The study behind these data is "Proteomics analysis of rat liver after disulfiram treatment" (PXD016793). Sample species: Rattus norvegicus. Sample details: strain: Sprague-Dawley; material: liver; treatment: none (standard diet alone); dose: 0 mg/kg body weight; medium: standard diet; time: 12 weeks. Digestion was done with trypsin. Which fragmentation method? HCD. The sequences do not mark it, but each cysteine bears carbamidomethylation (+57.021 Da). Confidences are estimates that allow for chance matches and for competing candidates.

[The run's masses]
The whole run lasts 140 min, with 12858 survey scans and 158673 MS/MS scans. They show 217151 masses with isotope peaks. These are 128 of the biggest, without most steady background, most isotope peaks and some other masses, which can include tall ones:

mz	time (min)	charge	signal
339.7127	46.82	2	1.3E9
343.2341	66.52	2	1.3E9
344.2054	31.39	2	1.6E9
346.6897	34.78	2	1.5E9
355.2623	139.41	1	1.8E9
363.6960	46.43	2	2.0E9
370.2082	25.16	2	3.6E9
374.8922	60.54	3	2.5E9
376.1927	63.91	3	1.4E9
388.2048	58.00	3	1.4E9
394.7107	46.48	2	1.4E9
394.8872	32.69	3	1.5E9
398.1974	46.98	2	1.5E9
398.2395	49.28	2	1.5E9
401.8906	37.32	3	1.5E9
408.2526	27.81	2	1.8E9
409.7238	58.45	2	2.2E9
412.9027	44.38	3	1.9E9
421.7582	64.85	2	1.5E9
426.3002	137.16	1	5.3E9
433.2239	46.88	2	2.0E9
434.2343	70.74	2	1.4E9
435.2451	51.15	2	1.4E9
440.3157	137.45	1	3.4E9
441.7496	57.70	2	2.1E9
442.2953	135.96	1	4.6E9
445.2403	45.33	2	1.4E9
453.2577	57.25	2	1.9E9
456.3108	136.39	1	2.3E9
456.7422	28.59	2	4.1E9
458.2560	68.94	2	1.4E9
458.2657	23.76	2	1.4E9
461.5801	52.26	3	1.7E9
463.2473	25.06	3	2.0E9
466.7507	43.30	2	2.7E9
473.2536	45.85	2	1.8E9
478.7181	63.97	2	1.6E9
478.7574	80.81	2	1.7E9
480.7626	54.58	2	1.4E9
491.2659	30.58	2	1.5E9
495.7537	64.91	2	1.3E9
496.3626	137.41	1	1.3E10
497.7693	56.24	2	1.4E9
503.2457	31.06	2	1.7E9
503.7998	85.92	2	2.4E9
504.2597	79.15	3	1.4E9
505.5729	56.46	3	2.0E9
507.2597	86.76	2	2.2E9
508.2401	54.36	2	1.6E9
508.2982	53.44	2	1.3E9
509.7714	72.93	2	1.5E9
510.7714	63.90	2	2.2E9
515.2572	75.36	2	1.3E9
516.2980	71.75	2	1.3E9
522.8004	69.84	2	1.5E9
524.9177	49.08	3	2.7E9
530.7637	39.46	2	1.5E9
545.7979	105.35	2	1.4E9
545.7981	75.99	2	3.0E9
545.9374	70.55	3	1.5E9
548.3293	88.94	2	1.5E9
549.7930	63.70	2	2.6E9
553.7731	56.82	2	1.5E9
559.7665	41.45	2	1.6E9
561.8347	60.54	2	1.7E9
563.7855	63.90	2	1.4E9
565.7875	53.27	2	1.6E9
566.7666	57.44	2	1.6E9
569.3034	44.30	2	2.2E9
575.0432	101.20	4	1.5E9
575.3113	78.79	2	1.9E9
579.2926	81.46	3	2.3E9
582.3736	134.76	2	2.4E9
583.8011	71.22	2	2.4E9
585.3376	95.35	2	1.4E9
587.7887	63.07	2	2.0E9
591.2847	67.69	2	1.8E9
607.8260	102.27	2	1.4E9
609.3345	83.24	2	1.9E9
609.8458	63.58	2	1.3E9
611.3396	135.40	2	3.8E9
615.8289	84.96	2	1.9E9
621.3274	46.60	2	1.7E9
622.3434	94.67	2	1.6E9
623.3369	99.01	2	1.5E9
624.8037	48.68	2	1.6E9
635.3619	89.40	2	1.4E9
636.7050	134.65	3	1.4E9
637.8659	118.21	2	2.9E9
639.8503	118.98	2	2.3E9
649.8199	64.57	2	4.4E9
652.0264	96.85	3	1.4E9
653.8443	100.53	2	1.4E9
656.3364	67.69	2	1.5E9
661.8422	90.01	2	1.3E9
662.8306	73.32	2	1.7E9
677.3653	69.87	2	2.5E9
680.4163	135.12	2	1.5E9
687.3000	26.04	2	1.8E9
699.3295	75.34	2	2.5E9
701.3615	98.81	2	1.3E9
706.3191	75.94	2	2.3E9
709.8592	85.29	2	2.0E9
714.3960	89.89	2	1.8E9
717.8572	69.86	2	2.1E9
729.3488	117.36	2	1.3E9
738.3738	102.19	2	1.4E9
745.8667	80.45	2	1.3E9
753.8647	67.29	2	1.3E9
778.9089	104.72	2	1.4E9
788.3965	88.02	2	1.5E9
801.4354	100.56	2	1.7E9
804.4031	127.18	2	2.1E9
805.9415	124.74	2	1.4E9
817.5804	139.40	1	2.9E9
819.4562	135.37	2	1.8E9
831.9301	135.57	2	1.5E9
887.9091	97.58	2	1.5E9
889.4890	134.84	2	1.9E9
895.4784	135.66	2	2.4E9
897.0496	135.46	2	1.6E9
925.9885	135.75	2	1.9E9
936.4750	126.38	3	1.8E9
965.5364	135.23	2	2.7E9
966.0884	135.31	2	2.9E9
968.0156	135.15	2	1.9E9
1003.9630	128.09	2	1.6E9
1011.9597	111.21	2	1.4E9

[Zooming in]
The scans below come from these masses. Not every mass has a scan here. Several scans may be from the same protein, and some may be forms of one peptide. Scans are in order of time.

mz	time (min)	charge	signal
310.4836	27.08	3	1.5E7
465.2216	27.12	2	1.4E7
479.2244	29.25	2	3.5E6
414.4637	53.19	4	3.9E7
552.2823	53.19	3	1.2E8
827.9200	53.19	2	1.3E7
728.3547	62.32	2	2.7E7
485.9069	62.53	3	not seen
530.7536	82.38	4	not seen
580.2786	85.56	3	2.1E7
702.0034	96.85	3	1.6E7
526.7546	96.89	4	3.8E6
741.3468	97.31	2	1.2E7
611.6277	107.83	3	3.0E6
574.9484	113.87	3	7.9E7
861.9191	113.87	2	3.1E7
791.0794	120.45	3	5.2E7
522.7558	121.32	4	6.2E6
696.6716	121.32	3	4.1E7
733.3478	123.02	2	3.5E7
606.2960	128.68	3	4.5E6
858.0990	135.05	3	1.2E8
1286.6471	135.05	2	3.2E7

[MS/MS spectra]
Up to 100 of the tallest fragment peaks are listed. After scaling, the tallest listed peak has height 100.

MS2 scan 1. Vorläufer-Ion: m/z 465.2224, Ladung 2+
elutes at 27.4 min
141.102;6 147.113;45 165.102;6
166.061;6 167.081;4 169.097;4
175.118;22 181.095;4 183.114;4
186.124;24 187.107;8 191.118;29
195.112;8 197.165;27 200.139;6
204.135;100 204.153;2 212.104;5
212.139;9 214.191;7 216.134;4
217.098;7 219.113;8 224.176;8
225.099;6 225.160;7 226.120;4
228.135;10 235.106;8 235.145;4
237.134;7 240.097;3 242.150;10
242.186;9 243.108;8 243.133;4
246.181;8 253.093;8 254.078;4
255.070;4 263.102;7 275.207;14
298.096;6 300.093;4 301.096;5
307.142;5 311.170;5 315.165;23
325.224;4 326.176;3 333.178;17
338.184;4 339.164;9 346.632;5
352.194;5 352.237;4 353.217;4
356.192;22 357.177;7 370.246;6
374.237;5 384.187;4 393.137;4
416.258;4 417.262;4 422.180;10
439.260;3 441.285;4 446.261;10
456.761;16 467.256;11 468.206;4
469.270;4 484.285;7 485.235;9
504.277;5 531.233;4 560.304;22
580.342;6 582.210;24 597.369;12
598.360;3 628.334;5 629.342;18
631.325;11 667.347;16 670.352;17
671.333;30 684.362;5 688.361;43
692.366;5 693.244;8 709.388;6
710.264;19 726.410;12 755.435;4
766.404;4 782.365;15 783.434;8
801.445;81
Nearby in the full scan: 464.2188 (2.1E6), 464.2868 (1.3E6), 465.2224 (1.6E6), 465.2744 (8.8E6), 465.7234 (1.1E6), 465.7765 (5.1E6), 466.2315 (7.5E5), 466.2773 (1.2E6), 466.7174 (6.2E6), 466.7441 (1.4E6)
Best match: FDYNDKK - 0.90
Annotated peaks: 147.11 (y1) | 235.11 (a2) | 263.10 (b2) | 275.21 (y2) | 504.28 (y4) | 667.35 (y5) | 782.37 (y6)

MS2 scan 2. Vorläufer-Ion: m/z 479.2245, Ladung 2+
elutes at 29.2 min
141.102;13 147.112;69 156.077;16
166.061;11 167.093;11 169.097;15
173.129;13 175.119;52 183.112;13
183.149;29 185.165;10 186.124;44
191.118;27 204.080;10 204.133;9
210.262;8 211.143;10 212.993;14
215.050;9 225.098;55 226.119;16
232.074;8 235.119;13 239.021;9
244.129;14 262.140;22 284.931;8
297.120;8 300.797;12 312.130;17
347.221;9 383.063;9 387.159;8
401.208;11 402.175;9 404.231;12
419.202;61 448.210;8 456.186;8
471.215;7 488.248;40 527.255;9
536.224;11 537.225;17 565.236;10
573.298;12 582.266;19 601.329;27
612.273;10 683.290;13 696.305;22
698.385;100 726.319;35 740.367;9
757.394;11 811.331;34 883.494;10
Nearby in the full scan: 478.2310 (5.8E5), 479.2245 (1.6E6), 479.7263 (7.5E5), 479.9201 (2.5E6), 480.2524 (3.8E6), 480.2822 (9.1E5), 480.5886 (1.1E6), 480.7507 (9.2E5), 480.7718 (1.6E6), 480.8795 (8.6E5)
Best match: RFDYNDK - 0.90
Annotated peaks: 147.11 (y1) | 244.13 (y2-H2O) | 262.14 (y2) | 402.18 (b3-NH3) | 419.20 (b3) | 565.24 (b4-NH3) | 582.27 (b4) | 696.31 (b5) | 811.33 (b6)
Apparently also in the isolation window: SHSSGVGKPLSPER, charge 3, m/z 479.92; its peaks: 175.12 (y1) | 225.10 (b2) | 312.13 (b3) | 456.19 (b5) | 488.25 (y4) | 601.33 (y5) | 612.27 (b7) | 698.39 (y6) | 740.37 (b8) | 883.49 (y8)

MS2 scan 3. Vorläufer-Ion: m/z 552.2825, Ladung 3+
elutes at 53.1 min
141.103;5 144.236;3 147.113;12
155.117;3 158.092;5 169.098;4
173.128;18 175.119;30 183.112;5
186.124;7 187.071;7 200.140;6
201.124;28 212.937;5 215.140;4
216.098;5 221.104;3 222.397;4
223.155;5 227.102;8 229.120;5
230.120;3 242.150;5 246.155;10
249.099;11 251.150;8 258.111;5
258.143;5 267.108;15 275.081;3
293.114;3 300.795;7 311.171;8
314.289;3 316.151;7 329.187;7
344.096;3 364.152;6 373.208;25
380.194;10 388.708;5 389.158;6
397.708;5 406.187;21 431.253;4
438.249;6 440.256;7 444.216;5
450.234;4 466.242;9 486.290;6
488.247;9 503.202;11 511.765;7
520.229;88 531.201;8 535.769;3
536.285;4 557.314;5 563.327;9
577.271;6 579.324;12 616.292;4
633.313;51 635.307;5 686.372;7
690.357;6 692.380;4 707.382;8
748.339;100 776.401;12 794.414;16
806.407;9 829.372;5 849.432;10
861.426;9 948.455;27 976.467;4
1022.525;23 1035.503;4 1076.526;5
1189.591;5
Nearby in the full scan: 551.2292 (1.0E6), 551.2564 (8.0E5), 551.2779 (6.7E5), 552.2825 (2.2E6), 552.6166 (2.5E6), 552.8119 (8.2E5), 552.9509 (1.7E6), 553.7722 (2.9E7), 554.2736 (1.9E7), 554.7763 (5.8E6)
Best match: AKEHLQSLDINCAR - 0.99
Annotated peaks: 158.09 (y1-NH3) | 173.13 (internal-SL-CO) | 175.12 (y1) | 183.11 (b2-NH3) | 200.14 (b2) | 201.12 (internal-SL) | 216.10 (internal-QS) | 223.16 (internal-HL-CO) | 229.12 (internal-LD) | 242.15 (internal-LQ) | 246.16 (y2) | 249.10 (internal-EH-H2O) | 251.15 (internal-HL) | 258.14 (internal-KE) | 267.11 (internal-EH) | 275.08 (internal-NC) | 311.17 (b3-H2O) | 316.15 (internal-SLD) | 329.19 (b3) | 380.19 (internal-EHL) | 388.71 (b7-H2O++) | 389.16 (y3-NH3) | 397.71 (b7++) | 406.19 (y3) | 438.25 (a4) | 466.24 (b4) | 503.20 (y4-NH3) | 511.77 (b9++) | 520.23 (y4) | 579.32 (b5) | 616.29 (y5-NH3) | 633.31 (y5) | 690.36 (b6-NH3) | 707.38 (b6) | 748.34 (y6) | 776.40 (b7-H2O) | 794.41 (b7) | 861.43 (y7) | 948.46 (y8) | 1022.53 (b9) | 1076.53 (y9) | 1189.59 (y10)

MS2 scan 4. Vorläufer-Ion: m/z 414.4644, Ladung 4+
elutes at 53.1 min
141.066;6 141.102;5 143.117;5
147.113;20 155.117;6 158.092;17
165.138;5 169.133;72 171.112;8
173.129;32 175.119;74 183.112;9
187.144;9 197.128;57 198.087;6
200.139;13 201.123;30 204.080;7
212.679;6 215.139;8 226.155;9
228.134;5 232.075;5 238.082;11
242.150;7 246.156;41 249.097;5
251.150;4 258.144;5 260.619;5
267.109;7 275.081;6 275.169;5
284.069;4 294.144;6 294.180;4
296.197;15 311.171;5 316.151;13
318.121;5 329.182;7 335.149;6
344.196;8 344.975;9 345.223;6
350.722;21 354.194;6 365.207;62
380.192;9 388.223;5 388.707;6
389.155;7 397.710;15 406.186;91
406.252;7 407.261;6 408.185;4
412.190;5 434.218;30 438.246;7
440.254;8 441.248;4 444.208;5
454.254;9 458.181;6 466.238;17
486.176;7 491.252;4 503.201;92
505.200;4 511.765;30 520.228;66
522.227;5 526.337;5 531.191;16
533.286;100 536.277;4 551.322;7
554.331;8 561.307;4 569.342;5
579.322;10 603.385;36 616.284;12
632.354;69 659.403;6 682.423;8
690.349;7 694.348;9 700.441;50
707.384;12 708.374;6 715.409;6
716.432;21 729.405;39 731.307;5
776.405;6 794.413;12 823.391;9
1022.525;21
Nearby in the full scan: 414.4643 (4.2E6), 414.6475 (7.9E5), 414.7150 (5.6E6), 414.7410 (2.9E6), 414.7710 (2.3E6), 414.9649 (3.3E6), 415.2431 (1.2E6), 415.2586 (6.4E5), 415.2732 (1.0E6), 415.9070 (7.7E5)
Same neutral mass as scan 3, at another charge and at about the same time. Recurring here: that scan's b7, b7++, b9, b9++, y1, y2, y3 and y4.
Best match: AKEHLQSLDINCAR - 0.99
Annotated peaks: 158.09 (y1-NH3) | 175.12 (y1) | 183.11 (b2-NH3) | 200.14 (b2) | 246.16 (y2) | 260.62 (y4++) | 311.17 (b3-H2O) | 316.15 (internal-SLD) | 329.18 (b3) | 354.19 (b6++) | 380.19 (internal-EHL) | 388.71 (b7-H2O++) | 389.16 (y3-NH3) | 397.71 (b7++) | 406.19 (y3) | 438.25 (a4) | 444.21 (internal-QSLD) | 454.25 (b8++) | 466.24 (b4) | 503.20 (y4-NH3) | 511.77 (b9++) | 520.23 (y4) | 561.31 (b5-H2O) | 579.32 (b5) | 616.28 (y5-NH3) | 690.35 (b6-NH3) | 707.38 (b6) | 731.31 (y6-NH3) | 776.41 (b7-H2O) | 794.41 (b7) | 1022.53 (b9)

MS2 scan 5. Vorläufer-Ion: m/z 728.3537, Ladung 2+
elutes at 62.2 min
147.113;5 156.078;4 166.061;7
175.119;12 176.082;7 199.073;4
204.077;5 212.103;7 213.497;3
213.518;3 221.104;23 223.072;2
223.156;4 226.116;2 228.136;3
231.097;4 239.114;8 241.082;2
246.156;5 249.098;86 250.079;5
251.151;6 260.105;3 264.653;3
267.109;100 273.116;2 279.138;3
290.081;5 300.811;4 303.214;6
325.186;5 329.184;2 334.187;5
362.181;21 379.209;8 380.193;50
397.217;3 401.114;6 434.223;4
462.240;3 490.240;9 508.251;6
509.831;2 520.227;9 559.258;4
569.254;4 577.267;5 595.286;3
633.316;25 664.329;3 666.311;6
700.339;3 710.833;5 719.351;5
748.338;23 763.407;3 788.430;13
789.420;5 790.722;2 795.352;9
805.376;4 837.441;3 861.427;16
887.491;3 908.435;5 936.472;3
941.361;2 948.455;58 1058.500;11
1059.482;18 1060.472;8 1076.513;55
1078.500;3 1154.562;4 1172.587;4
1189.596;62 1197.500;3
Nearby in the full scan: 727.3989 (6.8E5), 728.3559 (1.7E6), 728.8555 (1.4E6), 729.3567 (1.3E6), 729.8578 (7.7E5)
Against scan 3, this peptide measures about 199.13 Da lighter. Recurring here: scan 3's y2, y4, y5, y6, y7, y8, y9 and y10. Moved by the same mass: that scan's b4 to 267.11 (b2 here), b5 to 380.19 (b3 here), b6 to 508.25 (b4 here), b7 to 595.29 (b5 here).
Best match: EHLQSLDINCAR - 0.99
Annotated peaks: 175.12 (y1) | 223.16 (internal-HL-CO) | 228.14 (internal-IN) | 239.11 (a2) | 246.16 (y2) | 249.10 (b2-H2O) | 251.15 (internal-HL) | 267.11 (b2) | 362.18 (b3-H2O) | 379.21 (internal-HLQ) | 380.19 (b3) | 490.24 (b4-H2O) | 508.25 (b4) | 520.23 (y4) | 577.27 (b5-H2O) | 595.29 (b5) | 633.32 (y5) | 719.35 (p-H2O++) | 748.34 (y6) | 805.38 (b7-H2O) | 861.43 (y7) | 936.47 (b8) | 948.46 (y8) | 1058.50 (y9-H2O) | 1059.48 (y9-NH3) | 1076.51 (y9) | 1189.60 (y10)

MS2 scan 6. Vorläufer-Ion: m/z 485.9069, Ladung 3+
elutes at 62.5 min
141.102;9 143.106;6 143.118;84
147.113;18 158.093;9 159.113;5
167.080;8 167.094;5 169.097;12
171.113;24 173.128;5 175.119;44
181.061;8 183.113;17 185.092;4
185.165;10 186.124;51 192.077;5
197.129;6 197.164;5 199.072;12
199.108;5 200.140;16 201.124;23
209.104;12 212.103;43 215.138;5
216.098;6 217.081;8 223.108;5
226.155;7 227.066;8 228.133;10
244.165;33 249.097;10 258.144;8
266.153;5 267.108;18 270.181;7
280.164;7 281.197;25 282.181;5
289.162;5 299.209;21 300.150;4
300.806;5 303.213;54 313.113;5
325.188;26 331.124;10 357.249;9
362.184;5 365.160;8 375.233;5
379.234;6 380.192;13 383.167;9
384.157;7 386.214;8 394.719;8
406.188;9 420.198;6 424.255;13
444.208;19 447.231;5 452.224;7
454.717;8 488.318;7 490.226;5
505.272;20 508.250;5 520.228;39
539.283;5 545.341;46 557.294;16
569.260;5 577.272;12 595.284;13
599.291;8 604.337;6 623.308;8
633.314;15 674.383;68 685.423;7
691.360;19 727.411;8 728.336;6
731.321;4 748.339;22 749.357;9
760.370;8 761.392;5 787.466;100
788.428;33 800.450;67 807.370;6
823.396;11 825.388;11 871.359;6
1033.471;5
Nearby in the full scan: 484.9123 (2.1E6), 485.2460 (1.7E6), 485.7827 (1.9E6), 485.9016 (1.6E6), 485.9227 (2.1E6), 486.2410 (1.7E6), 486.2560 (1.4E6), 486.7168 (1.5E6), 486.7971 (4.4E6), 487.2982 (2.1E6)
Same neutral mass as scan 5, in a different charge state and at about the same time. The peaks in common include that scan's b2, b3, b4, b5, y1, y4, y5 and y6.
Best match: EHLQSLDINCAR - 0.99
Annotated peaks: 158.09 (y1-NH3) | 175.12 (y1) | 249.10 (b2-H2O) | 267.11 (b2) | 362.18 (b3-H2O) | 380.19 (b3) | 406.19 (y3) | 508.25 (b4) | 520.23 (y4) | 577.27 (b5-H2O) | 595.28 (b5) | 633.31 (y5) | 731.32 (y6-NH3) | 748.34 (y6) | 823.40 (b7)
Apparently also in the isolation window: M[Oxidation]PEFYNR, charge 2, m/z 486.72; its peaks: 289.16 (y2) | 452.22 (y3) | 599.29 (y4) | 728.34 (y5) | 825.39 (y6)

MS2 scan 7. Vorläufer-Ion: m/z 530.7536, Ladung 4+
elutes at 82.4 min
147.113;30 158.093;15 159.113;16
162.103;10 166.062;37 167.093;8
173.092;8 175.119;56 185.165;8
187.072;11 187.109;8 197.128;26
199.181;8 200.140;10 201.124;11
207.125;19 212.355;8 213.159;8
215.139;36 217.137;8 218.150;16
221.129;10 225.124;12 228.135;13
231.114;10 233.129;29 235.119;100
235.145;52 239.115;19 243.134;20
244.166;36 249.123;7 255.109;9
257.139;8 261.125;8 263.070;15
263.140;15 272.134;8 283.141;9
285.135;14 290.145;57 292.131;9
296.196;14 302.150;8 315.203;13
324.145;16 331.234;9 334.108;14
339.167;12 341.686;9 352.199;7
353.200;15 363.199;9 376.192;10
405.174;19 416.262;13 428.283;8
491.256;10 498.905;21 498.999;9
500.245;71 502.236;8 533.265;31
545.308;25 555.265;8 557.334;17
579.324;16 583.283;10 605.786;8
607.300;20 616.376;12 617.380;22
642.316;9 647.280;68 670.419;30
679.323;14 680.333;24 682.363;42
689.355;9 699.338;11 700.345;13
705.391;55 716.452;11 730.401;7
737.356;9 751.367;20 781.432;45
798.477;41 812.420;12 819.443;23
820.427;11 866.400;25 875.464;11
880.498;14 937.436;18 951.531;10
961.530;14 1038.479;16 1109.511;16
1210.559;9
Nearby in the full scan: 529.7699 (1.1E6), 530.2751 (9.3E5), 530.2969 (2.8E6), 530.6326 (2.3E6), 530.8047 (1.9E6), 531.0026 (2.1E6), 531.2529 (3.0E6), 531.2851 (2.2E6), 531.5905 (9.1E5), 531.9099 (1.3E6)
Best match: DRLDM[Oxidation]PYM[Oxidation]DAVVHEIQR - 0.99
Annotated peaks: 158.09 (y1-NH3) | 175.12 (y1) | 255.11 (b2-NH3) | 272.13 (b2) | 324.15 (b5++) | 334.11 (internal-M[Oxidation]DA) | 341.69 (y5++) | 416.26 (y3) | 500.25 (b4) | 545.31 (y4) | 583.28 (b5-CH4SO) | 607.30 (y10++) | 647.28 (b5) | 680.33 (b6-CH4SO) | 682.36 (y5) | 737.36 (y12++) | 781.43 (y6) | 880.50 (y7) | 951.53 (y8)

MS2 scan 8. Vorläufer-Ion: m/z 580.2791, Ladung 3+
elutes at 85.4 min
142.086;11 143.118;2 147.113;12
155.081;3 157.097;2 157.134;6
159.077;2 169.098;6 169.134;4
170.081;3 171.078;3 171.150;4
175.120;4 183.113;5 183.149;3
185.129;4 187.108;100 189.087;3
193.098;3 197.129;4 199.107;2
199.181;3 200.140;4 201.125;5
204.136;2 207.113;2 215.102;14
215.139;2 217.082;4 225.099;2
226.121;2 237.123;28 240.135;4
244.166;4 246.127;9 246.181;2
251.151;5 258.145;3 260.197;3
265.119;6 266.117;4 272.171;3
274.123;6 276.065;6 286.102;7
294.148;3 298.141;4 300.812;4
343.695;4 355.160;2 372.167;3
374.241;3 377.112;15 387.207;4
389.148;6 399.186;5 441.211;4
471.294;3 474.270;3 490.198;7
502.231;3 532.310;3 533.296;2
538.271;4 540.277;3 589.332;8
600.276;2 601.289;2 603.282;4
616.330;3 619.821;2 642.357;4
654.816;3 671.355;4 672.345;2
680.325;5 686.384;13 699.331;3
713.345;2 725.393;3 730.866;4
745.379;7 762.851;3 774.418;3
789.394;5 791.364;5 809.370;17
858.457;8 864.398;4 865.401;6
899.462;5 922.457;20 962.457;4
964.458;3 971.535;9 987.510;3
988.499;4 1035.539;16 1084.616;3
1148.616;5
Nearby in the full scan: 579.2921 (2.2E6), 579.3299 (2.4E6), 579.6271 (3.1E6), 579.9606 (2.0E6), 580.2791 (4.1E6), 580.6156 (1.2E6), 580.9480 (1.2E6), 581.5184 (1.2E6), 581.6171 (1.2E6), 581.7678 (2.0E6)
Best match: DVTDCLLIEM[Oxidation]EKEK - 0.99
Annotated peaks: 147.11 (y1) | 187.11 (a2) | 215.10 (b2) | 258.15 (y2-H2O) | 298.14 (b3-H2O) | 377.11 (internal-TDC) | 387.21 (internal-CLL) | 389.15 (internal-DCL) | 490.20 (internal-TDCL) | 502.23 (internal-DCLL) | 533.30 (y4) | 616.33 (y5-CH4SO) | 680.33 (y5) | 791.36 (y6-H2O) | 809.37 (y6) | 858.46 (y7-CH4SO) | 922.46 (y7) | 971.54 (y8-CH4SO) | 1035.54 (y8) | 1148.62 (y9)
Apparently also in the isolation window: TYFSHIDVSPGSAQVK, charge 3, m/z 579.29; its peaks: 246.18 (y2) | 265.12 (b2) | 374.24 (y3) | 532.31 (y5) | 589.33 (y6) | 686.38 (y7) | 987.51 (y10)

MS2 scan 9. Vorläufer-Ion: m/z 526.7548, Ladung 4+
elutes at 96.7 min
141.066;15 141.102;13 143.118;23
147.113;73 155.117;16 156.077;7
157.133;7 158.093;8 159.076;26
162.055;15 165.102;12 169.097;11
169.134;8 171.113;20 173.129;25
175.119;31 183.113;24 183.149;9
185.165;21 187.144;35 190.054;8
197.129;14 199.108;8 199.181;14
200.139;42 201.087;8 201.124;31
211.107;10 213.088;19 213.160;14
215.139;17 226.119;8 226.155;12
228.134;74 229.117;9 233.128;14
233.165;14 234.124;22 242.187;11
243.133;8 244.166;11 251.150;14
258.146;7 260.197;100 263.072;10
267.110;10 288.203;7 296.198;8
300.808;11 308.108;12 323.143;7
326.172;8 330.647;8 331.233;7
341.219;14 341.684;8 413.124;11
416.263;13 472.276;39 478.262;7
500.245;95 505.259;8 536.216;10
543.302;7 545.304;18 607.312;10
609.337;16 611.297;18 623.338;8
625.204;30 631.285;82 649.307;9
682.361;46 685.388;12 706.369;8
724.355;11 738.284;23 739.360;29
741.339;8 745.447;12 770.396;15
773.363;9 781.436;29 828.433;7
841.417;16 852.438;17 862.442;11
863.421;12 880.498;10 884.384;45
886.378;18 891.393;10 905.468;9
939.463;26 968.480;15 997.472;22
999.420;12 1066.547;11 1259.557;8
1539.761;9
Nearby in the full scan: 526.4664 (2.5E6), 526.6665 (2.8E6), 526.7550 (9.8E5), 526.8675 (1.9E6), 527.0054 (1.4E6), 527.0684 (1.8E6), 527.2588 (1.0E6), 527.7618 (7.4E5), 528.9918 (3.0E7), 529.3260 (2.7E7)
Relative to scan 7, this peptide measures about 16.00 Da lighter. Recurring here: that scan's y1, y3, y4, y5, y5++, y6, y7 and y10++. Moved by the same mass: that scan's b5 to 631.29.
Best match: DRLDMPYM[Oxidation]DAVVHEIQR - 0.98
Annotated peaks: 158.09 (y1-NH3) | 175.12 (y1) | 341.68 (y5++) | 416.26 (y3) | 500.25 (b4) | 545.30 (y4) | 607.31 (y10++) | 631.29 (b5) | 682.36 (y5) | 781.44 (y6) | 880.50 (y7) | 891.39 (b7) | 1066.55 (y9)

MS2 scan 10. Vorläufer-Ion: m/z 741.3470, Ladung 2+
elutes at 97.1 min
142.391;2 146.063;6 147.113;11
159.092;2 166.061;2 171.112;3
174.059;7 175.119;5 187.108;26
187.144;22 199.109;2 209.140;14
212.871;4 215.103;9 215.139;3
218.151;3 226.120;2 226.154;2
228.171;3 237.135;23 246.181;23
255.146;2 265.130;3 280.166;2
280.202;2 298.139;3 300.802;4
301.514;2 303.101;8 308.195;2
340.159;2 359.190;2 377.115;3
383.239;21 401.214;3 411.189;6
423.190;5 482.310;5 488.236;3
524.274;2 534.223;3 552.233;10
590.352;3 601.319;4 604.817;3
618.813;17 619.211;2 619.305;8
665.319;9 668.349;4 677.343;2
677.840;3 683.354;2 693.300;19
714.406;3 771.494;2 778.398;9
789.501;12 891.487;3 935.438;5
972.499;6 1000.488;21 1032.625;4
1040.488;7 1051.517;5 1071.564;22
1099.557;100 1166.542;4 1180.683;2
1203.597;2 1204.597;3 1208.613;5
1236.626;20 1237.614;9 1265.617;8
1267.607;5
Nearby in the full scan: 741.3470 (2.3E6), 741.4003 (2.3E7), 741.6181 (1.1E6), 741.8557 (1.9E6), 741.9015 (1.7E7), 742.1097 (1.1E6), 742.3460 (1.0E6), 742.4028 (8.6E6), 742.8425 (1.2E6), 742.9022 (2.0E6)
Against scan 8, the neutral mass is about 257.14 Da lighter. Shared peaks include scan 8's b2 and y1. Moved by the same mass: scan 8's y5 to 423.19 (y3 here), y6 to 552.23 (y4 here), y7 to 665.32 (y5 here), y8 to 778.40 (y6 here), y9 to 891.49 (y7 here).
Best match: DVTDCLLIEM[Oxidation]EK - 0.99
Annotated peaks: 147.11 (y1) | 187.11 (a2) | 215.10 (b2) | 298.14 (b3-H2O) | 359.19 (y3-CH4SO) | 423.19 (y3) | 488.24 (y4-CH4SO) | 534.22 (y4-H2O) | 552.23 (y4) | 601.32 (y5-CH4SO) | 665.32 (y5) | 714.41 (y6-CH4SO) | 778.40 (y6) | 891.49 (y7) | 1051.52 (y8) | 1166.54 (y9) | 1203.60 (y10-CH4SO) | 1204.60 (y10-CH4SO 13C)

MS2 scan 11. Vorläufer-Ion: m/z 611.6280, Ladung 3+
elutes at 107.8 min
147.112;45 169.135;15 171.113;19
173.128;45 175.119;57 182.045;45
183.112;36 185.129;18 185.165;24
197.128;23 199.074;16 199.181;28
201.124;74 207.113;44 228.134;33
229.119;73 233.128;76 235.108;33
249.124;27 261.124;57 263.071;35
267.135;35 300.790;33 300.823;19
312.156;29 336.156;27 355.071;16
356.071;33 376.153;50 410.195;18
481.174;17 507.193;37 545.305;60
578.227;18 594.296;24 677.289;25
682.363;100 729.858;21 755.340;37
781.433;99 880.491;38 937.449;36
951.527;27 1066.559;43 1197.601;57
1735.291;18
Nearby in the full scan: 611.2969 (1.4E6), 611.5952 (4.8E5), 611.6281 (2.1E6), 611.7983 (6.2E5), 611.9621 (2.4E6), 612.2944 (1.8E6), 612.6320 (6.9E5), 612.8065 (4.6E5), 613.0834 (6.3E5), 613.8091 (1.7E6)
Against scan 9, the neutral mass is about 271.13 Da lighter. Recurring here: scan 9's y1, y4, y5, y6, y7 and y9. Moved by the same mass: scan 9's b4 to 229.12 (b2 here).
Best match: LDM[Oxidation]PYMDAVVHEIQR - 0.98
Annotated peaks: 175.12 (y1) | 201.12 (a2) | 229.12 (b2) | 312.16 (b3-CH4SO) | 376.15 (b3) | 481.17 (internal-YMDA) | 507.19 (internal-PYMD) | 545.31 (y4) | 578.23 (internal-PYMDA) | 682.36 (y5) | 781.43 (y6) | 880.49 (y7) | 951.53 (y8) | 1066.56 (y9) | 1197.60 (y10)

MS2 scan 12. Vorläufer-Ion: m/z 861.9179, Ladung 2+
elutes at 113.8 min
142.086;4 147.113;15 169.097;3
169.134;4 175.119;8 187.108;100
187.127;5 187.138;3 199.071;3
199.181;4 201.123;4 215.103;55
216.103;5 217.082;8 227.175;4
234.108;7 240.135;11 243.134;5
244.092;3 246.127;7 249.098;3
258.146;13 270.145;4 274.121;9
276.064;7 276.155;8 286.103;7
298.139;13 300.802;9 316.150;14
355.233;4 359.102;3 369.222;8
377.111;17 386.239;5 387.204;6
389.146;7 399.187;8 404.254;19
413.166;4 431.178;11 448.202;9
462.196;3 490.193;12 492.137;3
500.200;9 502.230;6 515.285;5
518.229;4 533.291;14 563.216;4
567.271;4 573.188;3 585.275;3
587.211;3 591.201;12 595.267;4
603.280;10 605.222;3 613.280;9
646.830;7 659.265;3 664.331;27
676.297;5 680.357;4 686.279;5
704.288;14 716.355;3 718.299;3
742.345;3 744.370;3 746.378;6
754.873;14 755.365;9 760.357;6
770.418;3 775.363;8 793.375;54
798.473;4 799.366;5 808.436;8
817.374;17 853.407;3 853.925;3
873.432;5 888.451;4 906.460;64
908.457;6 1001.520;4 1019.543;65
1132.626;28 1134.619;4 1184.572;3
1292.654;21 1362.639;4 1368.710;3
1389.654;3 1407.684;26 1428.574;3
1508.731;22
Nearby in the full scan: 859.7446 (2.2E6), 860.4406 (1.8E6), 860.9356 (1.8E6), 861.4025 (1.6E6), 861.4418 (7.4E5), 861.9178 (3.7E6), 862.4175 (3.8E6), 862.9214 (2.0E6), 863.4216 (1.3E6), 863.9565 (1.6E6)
Against scan 8, the neutral mass is about 15.99 Da lighter. Shared peaks include scan 8's b2, y1 and y4. Shifted by that mass: that scan's y5 to 664.33, y6 to 793.38, y7 to 906.46, y8 to 1019.54, y9 to 1132.63.
Best match: DVTDCLLIEMEKEK - 0.99
Annotated peaks: 147.11 (y1) | 187.11 (a2) | 199.07 (internal-TD-H2O) | 199.18 (internal-LL-CO) | 201.12 (internal-VT) | 215.10 (b2) | 217.08 (internal-TD) | 227.18 (internal-LL) | 243.13 (internal-IE) | 246.13 (internal-CL-CO) | 258.15 (y2-H2O) | 274.12 (internal-CL) | 276.06 (internal-DC) | 276.16 (y2) | 298.14 (b3-H2O) | 316.15 (b3) | 359.10 (internal-TDC-H2O) | 377.11 (internal-TDC) | 386.24 (y3-H2O) | 387.20 (internal-CLL) | 389.15 (internal-DCL) | 404.25 (y3) | 413.17 (b4-H2O) | 431.18 (b4) | 490.19 (internal-TDCL) | 502.23 (internal-DCLL) | 515.29 (y4-H2O) | 518.23 (internal-EMEK) | 533.29 (y4) | 563.22 (a5) | 591.20 (b5) | 646.83 (y10++) | 664.33 (y5) | 676.30 (a6) | 686.28 (b6-H2O) | 704.29 (b6) | 754.87 (y12++) | 775.36 (y6-H2O) | 793.38 (y6) | 799.37 (b7-H2O) | 817.37 (b7) | 853.41 (p-NH3++) | 888.45 (y7-H2O) | 906.46 (y7) | 1001.52 (y8-H2O) | 1019.54 (y8) | 1132.63 (y9) | 1292.65 (y10) | 1407.68 (y11) | 1508.73 (y12)

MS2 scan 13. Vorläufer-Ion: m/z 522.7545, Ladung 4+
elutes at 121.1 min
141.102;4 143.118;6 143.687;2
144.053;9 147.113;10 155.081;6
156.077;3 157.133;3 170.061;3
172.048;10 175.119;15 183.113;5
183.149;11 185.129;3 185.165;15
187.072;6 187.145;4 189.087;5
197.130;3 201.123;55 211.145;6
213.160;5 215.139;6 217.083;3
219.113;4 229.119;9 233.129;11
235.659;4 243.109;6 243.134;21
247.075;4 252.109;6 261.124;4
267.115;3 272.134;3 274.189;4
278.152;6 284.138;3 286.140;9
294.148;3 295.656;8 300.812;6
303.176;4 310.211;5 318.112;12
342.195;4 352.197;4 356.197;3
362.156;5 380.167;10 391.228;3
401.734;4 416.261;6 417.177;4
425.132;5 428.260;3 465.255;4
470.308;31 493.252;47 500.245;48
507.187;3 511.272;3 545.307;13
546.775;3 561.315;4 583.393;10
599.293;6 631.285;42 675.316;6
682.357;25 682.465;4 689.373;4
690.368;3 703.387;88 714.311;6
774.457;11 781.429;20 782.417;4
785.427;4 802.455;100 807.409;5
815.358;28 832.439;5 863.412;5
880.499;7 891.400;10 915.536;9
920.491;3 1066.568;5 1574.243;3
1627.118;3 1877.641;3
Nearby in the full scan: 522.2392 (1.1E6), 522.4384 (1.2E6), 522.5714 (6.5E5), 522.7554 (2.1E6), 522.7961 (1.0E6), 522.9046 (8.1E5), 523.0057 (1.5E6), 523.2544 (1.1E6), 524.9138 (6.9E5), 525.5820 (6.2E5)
Relative to scan 9, this peptide measures about 16.00 Da lighter. Recurring here: that scan's b7, y1, y3, y4, y5, y6, y7 and y9.
Best match: DRLDMPYMDAVVHEIQR - 0.99
Annotated peaks: 175.12 (y1) | 272.13 (b2) | 286.14 (internal-DAV) | 303.18 (y2) | 318.11 (internal-MDA) | 356.20 (y9+++) | 416.26 (y3) | 417.18 (internal-MDAV) | 500.25 (b4) | 507.19 (internal-DMPY) | 545.31 (y4) | 631.29 (b5) | 682.36 (y5) | 781.43 (y6) | 863.41 (a7) | 880.50 (y7) | 891.40 (b7) | 1066.57 (y9)

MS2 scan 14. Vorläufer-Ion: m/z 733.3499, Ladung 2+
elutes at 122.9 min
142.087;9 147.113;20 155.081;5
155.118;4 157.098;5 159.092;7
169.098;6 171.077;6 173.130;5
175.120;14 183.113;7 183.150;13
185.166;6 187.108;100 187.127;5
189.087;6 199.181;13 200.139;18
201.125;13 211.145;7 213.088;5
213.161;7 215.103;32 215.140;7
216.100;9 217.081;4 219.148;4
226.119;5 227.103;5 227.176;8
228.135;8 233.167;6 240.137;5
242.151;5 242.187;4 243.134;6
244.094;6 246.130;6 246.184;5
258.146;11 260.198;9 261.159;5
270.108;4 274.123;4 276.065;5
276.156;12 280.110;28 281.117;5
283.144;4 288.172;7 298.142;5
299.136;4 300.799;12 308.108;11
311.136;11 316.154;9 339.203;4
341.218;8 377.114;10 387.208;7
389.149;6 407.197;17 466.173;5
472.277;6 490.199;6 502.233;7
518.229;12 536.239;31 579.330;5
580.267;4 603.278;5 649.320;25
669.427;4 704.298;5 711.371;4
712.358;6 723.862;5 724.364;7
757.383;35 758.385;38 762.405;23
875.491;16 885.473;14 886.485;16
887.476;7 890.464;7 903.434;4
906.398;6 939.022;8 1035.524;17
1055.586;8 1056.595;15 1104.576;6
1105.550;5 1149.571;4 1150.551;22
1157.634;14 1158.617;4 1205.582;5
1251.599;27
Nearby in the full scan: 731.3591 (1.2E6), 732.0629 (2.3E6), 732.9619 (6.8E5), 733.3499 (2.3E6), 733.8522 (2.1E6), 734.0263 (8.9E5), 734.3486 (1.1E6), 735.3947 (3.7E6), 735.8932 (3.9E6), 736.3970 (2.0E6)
Against scan 10, this peptide measures about 15.99 Da lighter. The peaks in common include that scan's b2 and y1. Moved by the same mass: scan 10's y3 to 407.20, y4 to 536.24, y5 to 649.32, y6 to 762.41, y7 to 875.49.
Best match: DVTDCLLIEMEK - 0.99
Annotated peaks: 147.11 (y1) | 187.11 (a2) | 215.10 (b2) | 258.15 (y2-H2O) | 276.16 (y2) | 298.14 (b3-H2O) | 316.15 (b3) | 377.11 (internal-TDC) | 387.21 (internal-CLL) | 389.15 (internal-DCL) | 407.20 (y3) | 490.20 (internal-TDCL) | 502.23 (internal-DCLL) | 518.23 (y4-H2O) | 536.24 (y4) | 649.32 (y5) | 704.30 (b6) | 762.41 (y6) | 875.49 (y7) | 1035.52 (y8) | 1150.55 (y9) | 1251.60 (y10)

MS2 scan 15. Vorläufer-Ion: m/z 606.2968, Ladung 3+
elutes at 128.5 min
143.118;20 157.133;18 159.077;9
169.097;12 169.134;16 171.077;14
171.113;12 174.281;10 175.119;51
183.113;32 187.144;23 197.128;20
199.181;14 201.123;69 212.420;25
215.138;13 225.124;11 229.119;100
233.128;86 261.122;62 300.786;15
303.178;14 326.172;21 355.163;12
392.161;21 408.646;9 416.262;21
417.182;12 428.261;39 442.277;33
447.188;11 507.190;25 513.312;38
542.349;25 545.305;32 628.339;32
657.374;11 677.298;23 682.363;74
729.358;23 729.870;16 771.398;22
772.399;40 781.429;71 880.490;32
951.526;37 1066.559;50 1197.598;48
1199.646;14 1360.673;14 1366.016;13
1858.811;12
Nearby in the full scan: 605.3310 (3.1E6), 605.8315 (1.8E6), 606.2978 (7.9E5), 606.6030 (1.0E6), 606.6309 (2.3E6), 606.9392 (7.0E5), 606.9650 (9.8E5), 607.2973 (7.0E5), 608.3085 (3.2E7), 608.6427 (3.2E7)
Relative to scan 11, this peptide measures about 15.99 Da lighter. The peaks in common include scan 11's y1, y4, y5, y6, y7, y8, y9 and y10.
Best match: LDMPYMDAVVHEIQR - 0.99
Annotated peaks: 143.12 (internal-AV-CO) | 171.11 (internal-AV) | 175.12 (y1) | 201.12 (a2) | 229.12 (b2) | 233.13 (internal-PY-CO) | 261.12 (internal-PY) | 303.18 (y2) | 392.16 (internal-MPY) | 416.26 (y3) | 417.18 (internal-MDAV) | 507.19 (internal-DMPY) | 545.31 (y4) | 677.30 (internal-PYMDAV) | 682.36 (y5) | 729.36 (y12++) | 781.43 (y6) | 880.49 (y7) | 951.53 (y8) | 1066.56 (y9) | 1197.60 (y10) | 1360.67 (y11)

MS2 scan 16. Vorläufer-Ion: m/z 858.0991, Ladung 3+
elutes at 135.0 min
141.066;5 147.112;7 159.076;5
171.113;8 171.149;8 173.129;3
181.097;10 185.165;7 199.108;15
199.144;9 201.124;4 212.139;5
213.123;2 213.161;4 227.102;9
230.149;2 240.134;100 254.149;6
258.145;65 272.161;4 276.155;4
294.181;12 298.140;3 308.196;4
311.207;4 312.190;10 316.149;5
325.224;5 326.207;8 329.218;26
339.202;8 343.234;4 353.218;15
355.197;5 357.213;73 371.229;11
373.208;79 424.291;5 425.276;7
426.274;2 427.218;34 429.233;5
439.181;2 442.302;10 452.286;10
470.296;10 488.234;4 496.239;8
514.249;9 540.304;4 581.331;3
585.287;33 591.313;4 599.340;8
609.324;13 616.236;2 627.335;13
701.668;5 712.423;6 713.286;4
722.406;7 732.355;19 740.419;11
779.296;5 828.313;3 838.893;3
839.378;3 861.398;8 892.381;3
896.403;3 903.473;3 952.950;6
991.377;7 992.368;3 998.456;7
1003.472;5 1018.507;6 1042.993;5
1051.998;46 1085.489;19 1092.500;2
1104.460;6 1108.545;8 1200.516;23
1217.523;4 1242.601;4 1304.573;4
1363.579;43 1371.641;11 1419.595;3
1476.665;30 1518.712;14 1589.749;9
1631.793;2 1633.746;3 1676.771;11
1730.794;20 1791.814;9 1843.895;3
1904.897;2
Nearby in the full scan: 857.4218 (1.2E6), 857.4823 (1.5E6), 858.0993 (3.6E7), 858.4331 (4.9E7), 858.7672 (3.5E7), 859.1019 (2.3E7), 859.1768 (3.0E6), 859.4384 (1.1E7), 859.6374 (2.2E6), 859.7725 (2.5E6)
Best match: GTVVIPTLDSLLYDSHEFPDPEK - 0.99
Annotated peaks: 141.07 (b2-H2O) | 147.11 (y1) | 159.08 (b2) | 171.11 (internal-PT-CO) | 171.15 (internal-VV-CO) | 173.13 (internal-TV-CO) | 181.10 (internal-PT-H2O) | 185.17 (internal-VI-CO) | 199.11 (internal-PT) | 199.14 (internal-VV) | 201.12 (internal-TV) | 213.16 (internal-VI) | 227.10 (internal-PE) | 230.15 (a3) | 240.13 (b3-H2O) | 258.15 (b3) | 276.16 (y2) | 294.18 (internal-IPT-H2O) | 298.14 (internal-LDS-H2O) | 312.19 (internal-IPT) | 316.15 (internal-LDS) | 329.22 (a4) | 339.20 (b4-H2O) | 355.20 (y3-H2O) | 357.21 (b4) | 373.21 (y3) | 425.28 (internal-IPTL) | 427.22 (internal-PTLD) | 429.23 (internal-LDSL) | 439.18 (internal-PDPE) | 442.30 (a5) | 452.29 (b5-H2O) | 470.30 (b5) | 488.23 (y4) | 514.25 (internal-PTLDS) | 585.29 (y5) | 627.34 (internal-PTLDSL) | 732.36 (y6) | 838.89 (y14++) | 861.40 (y7) | 896.40 (y15++) | 952.95 (y16++) | 998.46 (y8) | 1003.47 (y17++) | 1042.99 (y18-H2O++) | 1052.00 (y18++) | 1085.49 (y9) | 1108.55 (y19++) | 1200.52 (y10) | 1363.58 (y11) | 1476.67 (y12) | 1589.75 (y13) | 1676.77 (y14) | 1791.81 (y15) | 1904.90 (y16)

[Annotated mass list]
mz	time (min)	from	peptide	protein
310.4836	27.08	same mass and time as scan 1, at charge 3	FDYNDKK	Cyp2e1
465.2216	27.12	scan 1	FDYNDKK	Cyp2e1
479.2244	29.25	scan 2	RFDYNDK	Cyp2e1
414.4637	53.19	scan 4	AKEHLQSLDINCAR	Cyp2e1
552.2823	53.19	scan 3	AKEHLQSLDINCAR	Cyp2e1
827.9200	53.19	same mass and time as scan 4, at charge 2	AKEHLQSLDINCAR	Cyp2e1
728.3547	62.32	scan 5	EHLQSLDINCAR	Cyp2e1
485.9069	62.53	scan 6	EHLQSLDINCAR	Cyp2e1
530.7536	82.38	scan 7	DRLDM[Oxidation]PYM[Oxidation]DAVVHEIQR	Cyp2e1
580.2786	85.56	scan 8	DVTDCLLIEM[Oxidation]EKEK	Cyp2e1
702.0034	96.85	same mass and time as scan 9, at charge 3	DRLDMPYM[Oxidation]DAVVHEIQR	Cyp2e1
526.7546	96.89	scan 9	DRLDMPYM[Oxidation]DAVVHEIQR	Cyp2e1
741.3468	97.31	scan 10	DVTDCLLIEM[Oxidation]EK	Cyp2e1
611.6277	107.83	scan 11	LDM[Oxidation]PYMDAVVHEIQR	Cyp2e1
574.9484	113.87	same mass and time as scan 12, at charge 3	DVTDCLLIEMEKEK	Cyp2e1
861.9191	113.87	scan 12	DVTDCLLIEMEKEK	Cyp2e1
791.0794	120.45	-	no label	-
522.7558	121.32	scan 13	DRLDMPYMDAVVHEIQR	Cyp2e1
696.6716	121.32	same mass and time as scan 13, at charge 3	DRLDMPYMDAVVHEIQR	Cyp2e1
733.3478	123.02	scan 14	DVTDCLLIEMEK	Cyp2e1
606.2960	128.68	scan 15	LDMPYMDAVVHEIQR	Cyp2e1
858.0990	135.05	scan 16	GTVVIPTLDSLLYDSHEFPDPEK	Cyp2e1
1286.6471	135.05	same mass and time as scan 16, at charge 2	GTVVIPTLDSLLYDSHEFPDPEK	Cyp2e1

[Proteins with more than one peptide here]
- Scans 1, 2, 3, 4, 5, 6, 7, 8, 9, 10, 11, 12, 13, 14, 15 and 16: 9 peptides of Cytochrome P450 2E1 (Cyp2e1, P05182). These scans cover residues 188-195, 250-277, 343-359 and 386-408 of its 493 residues.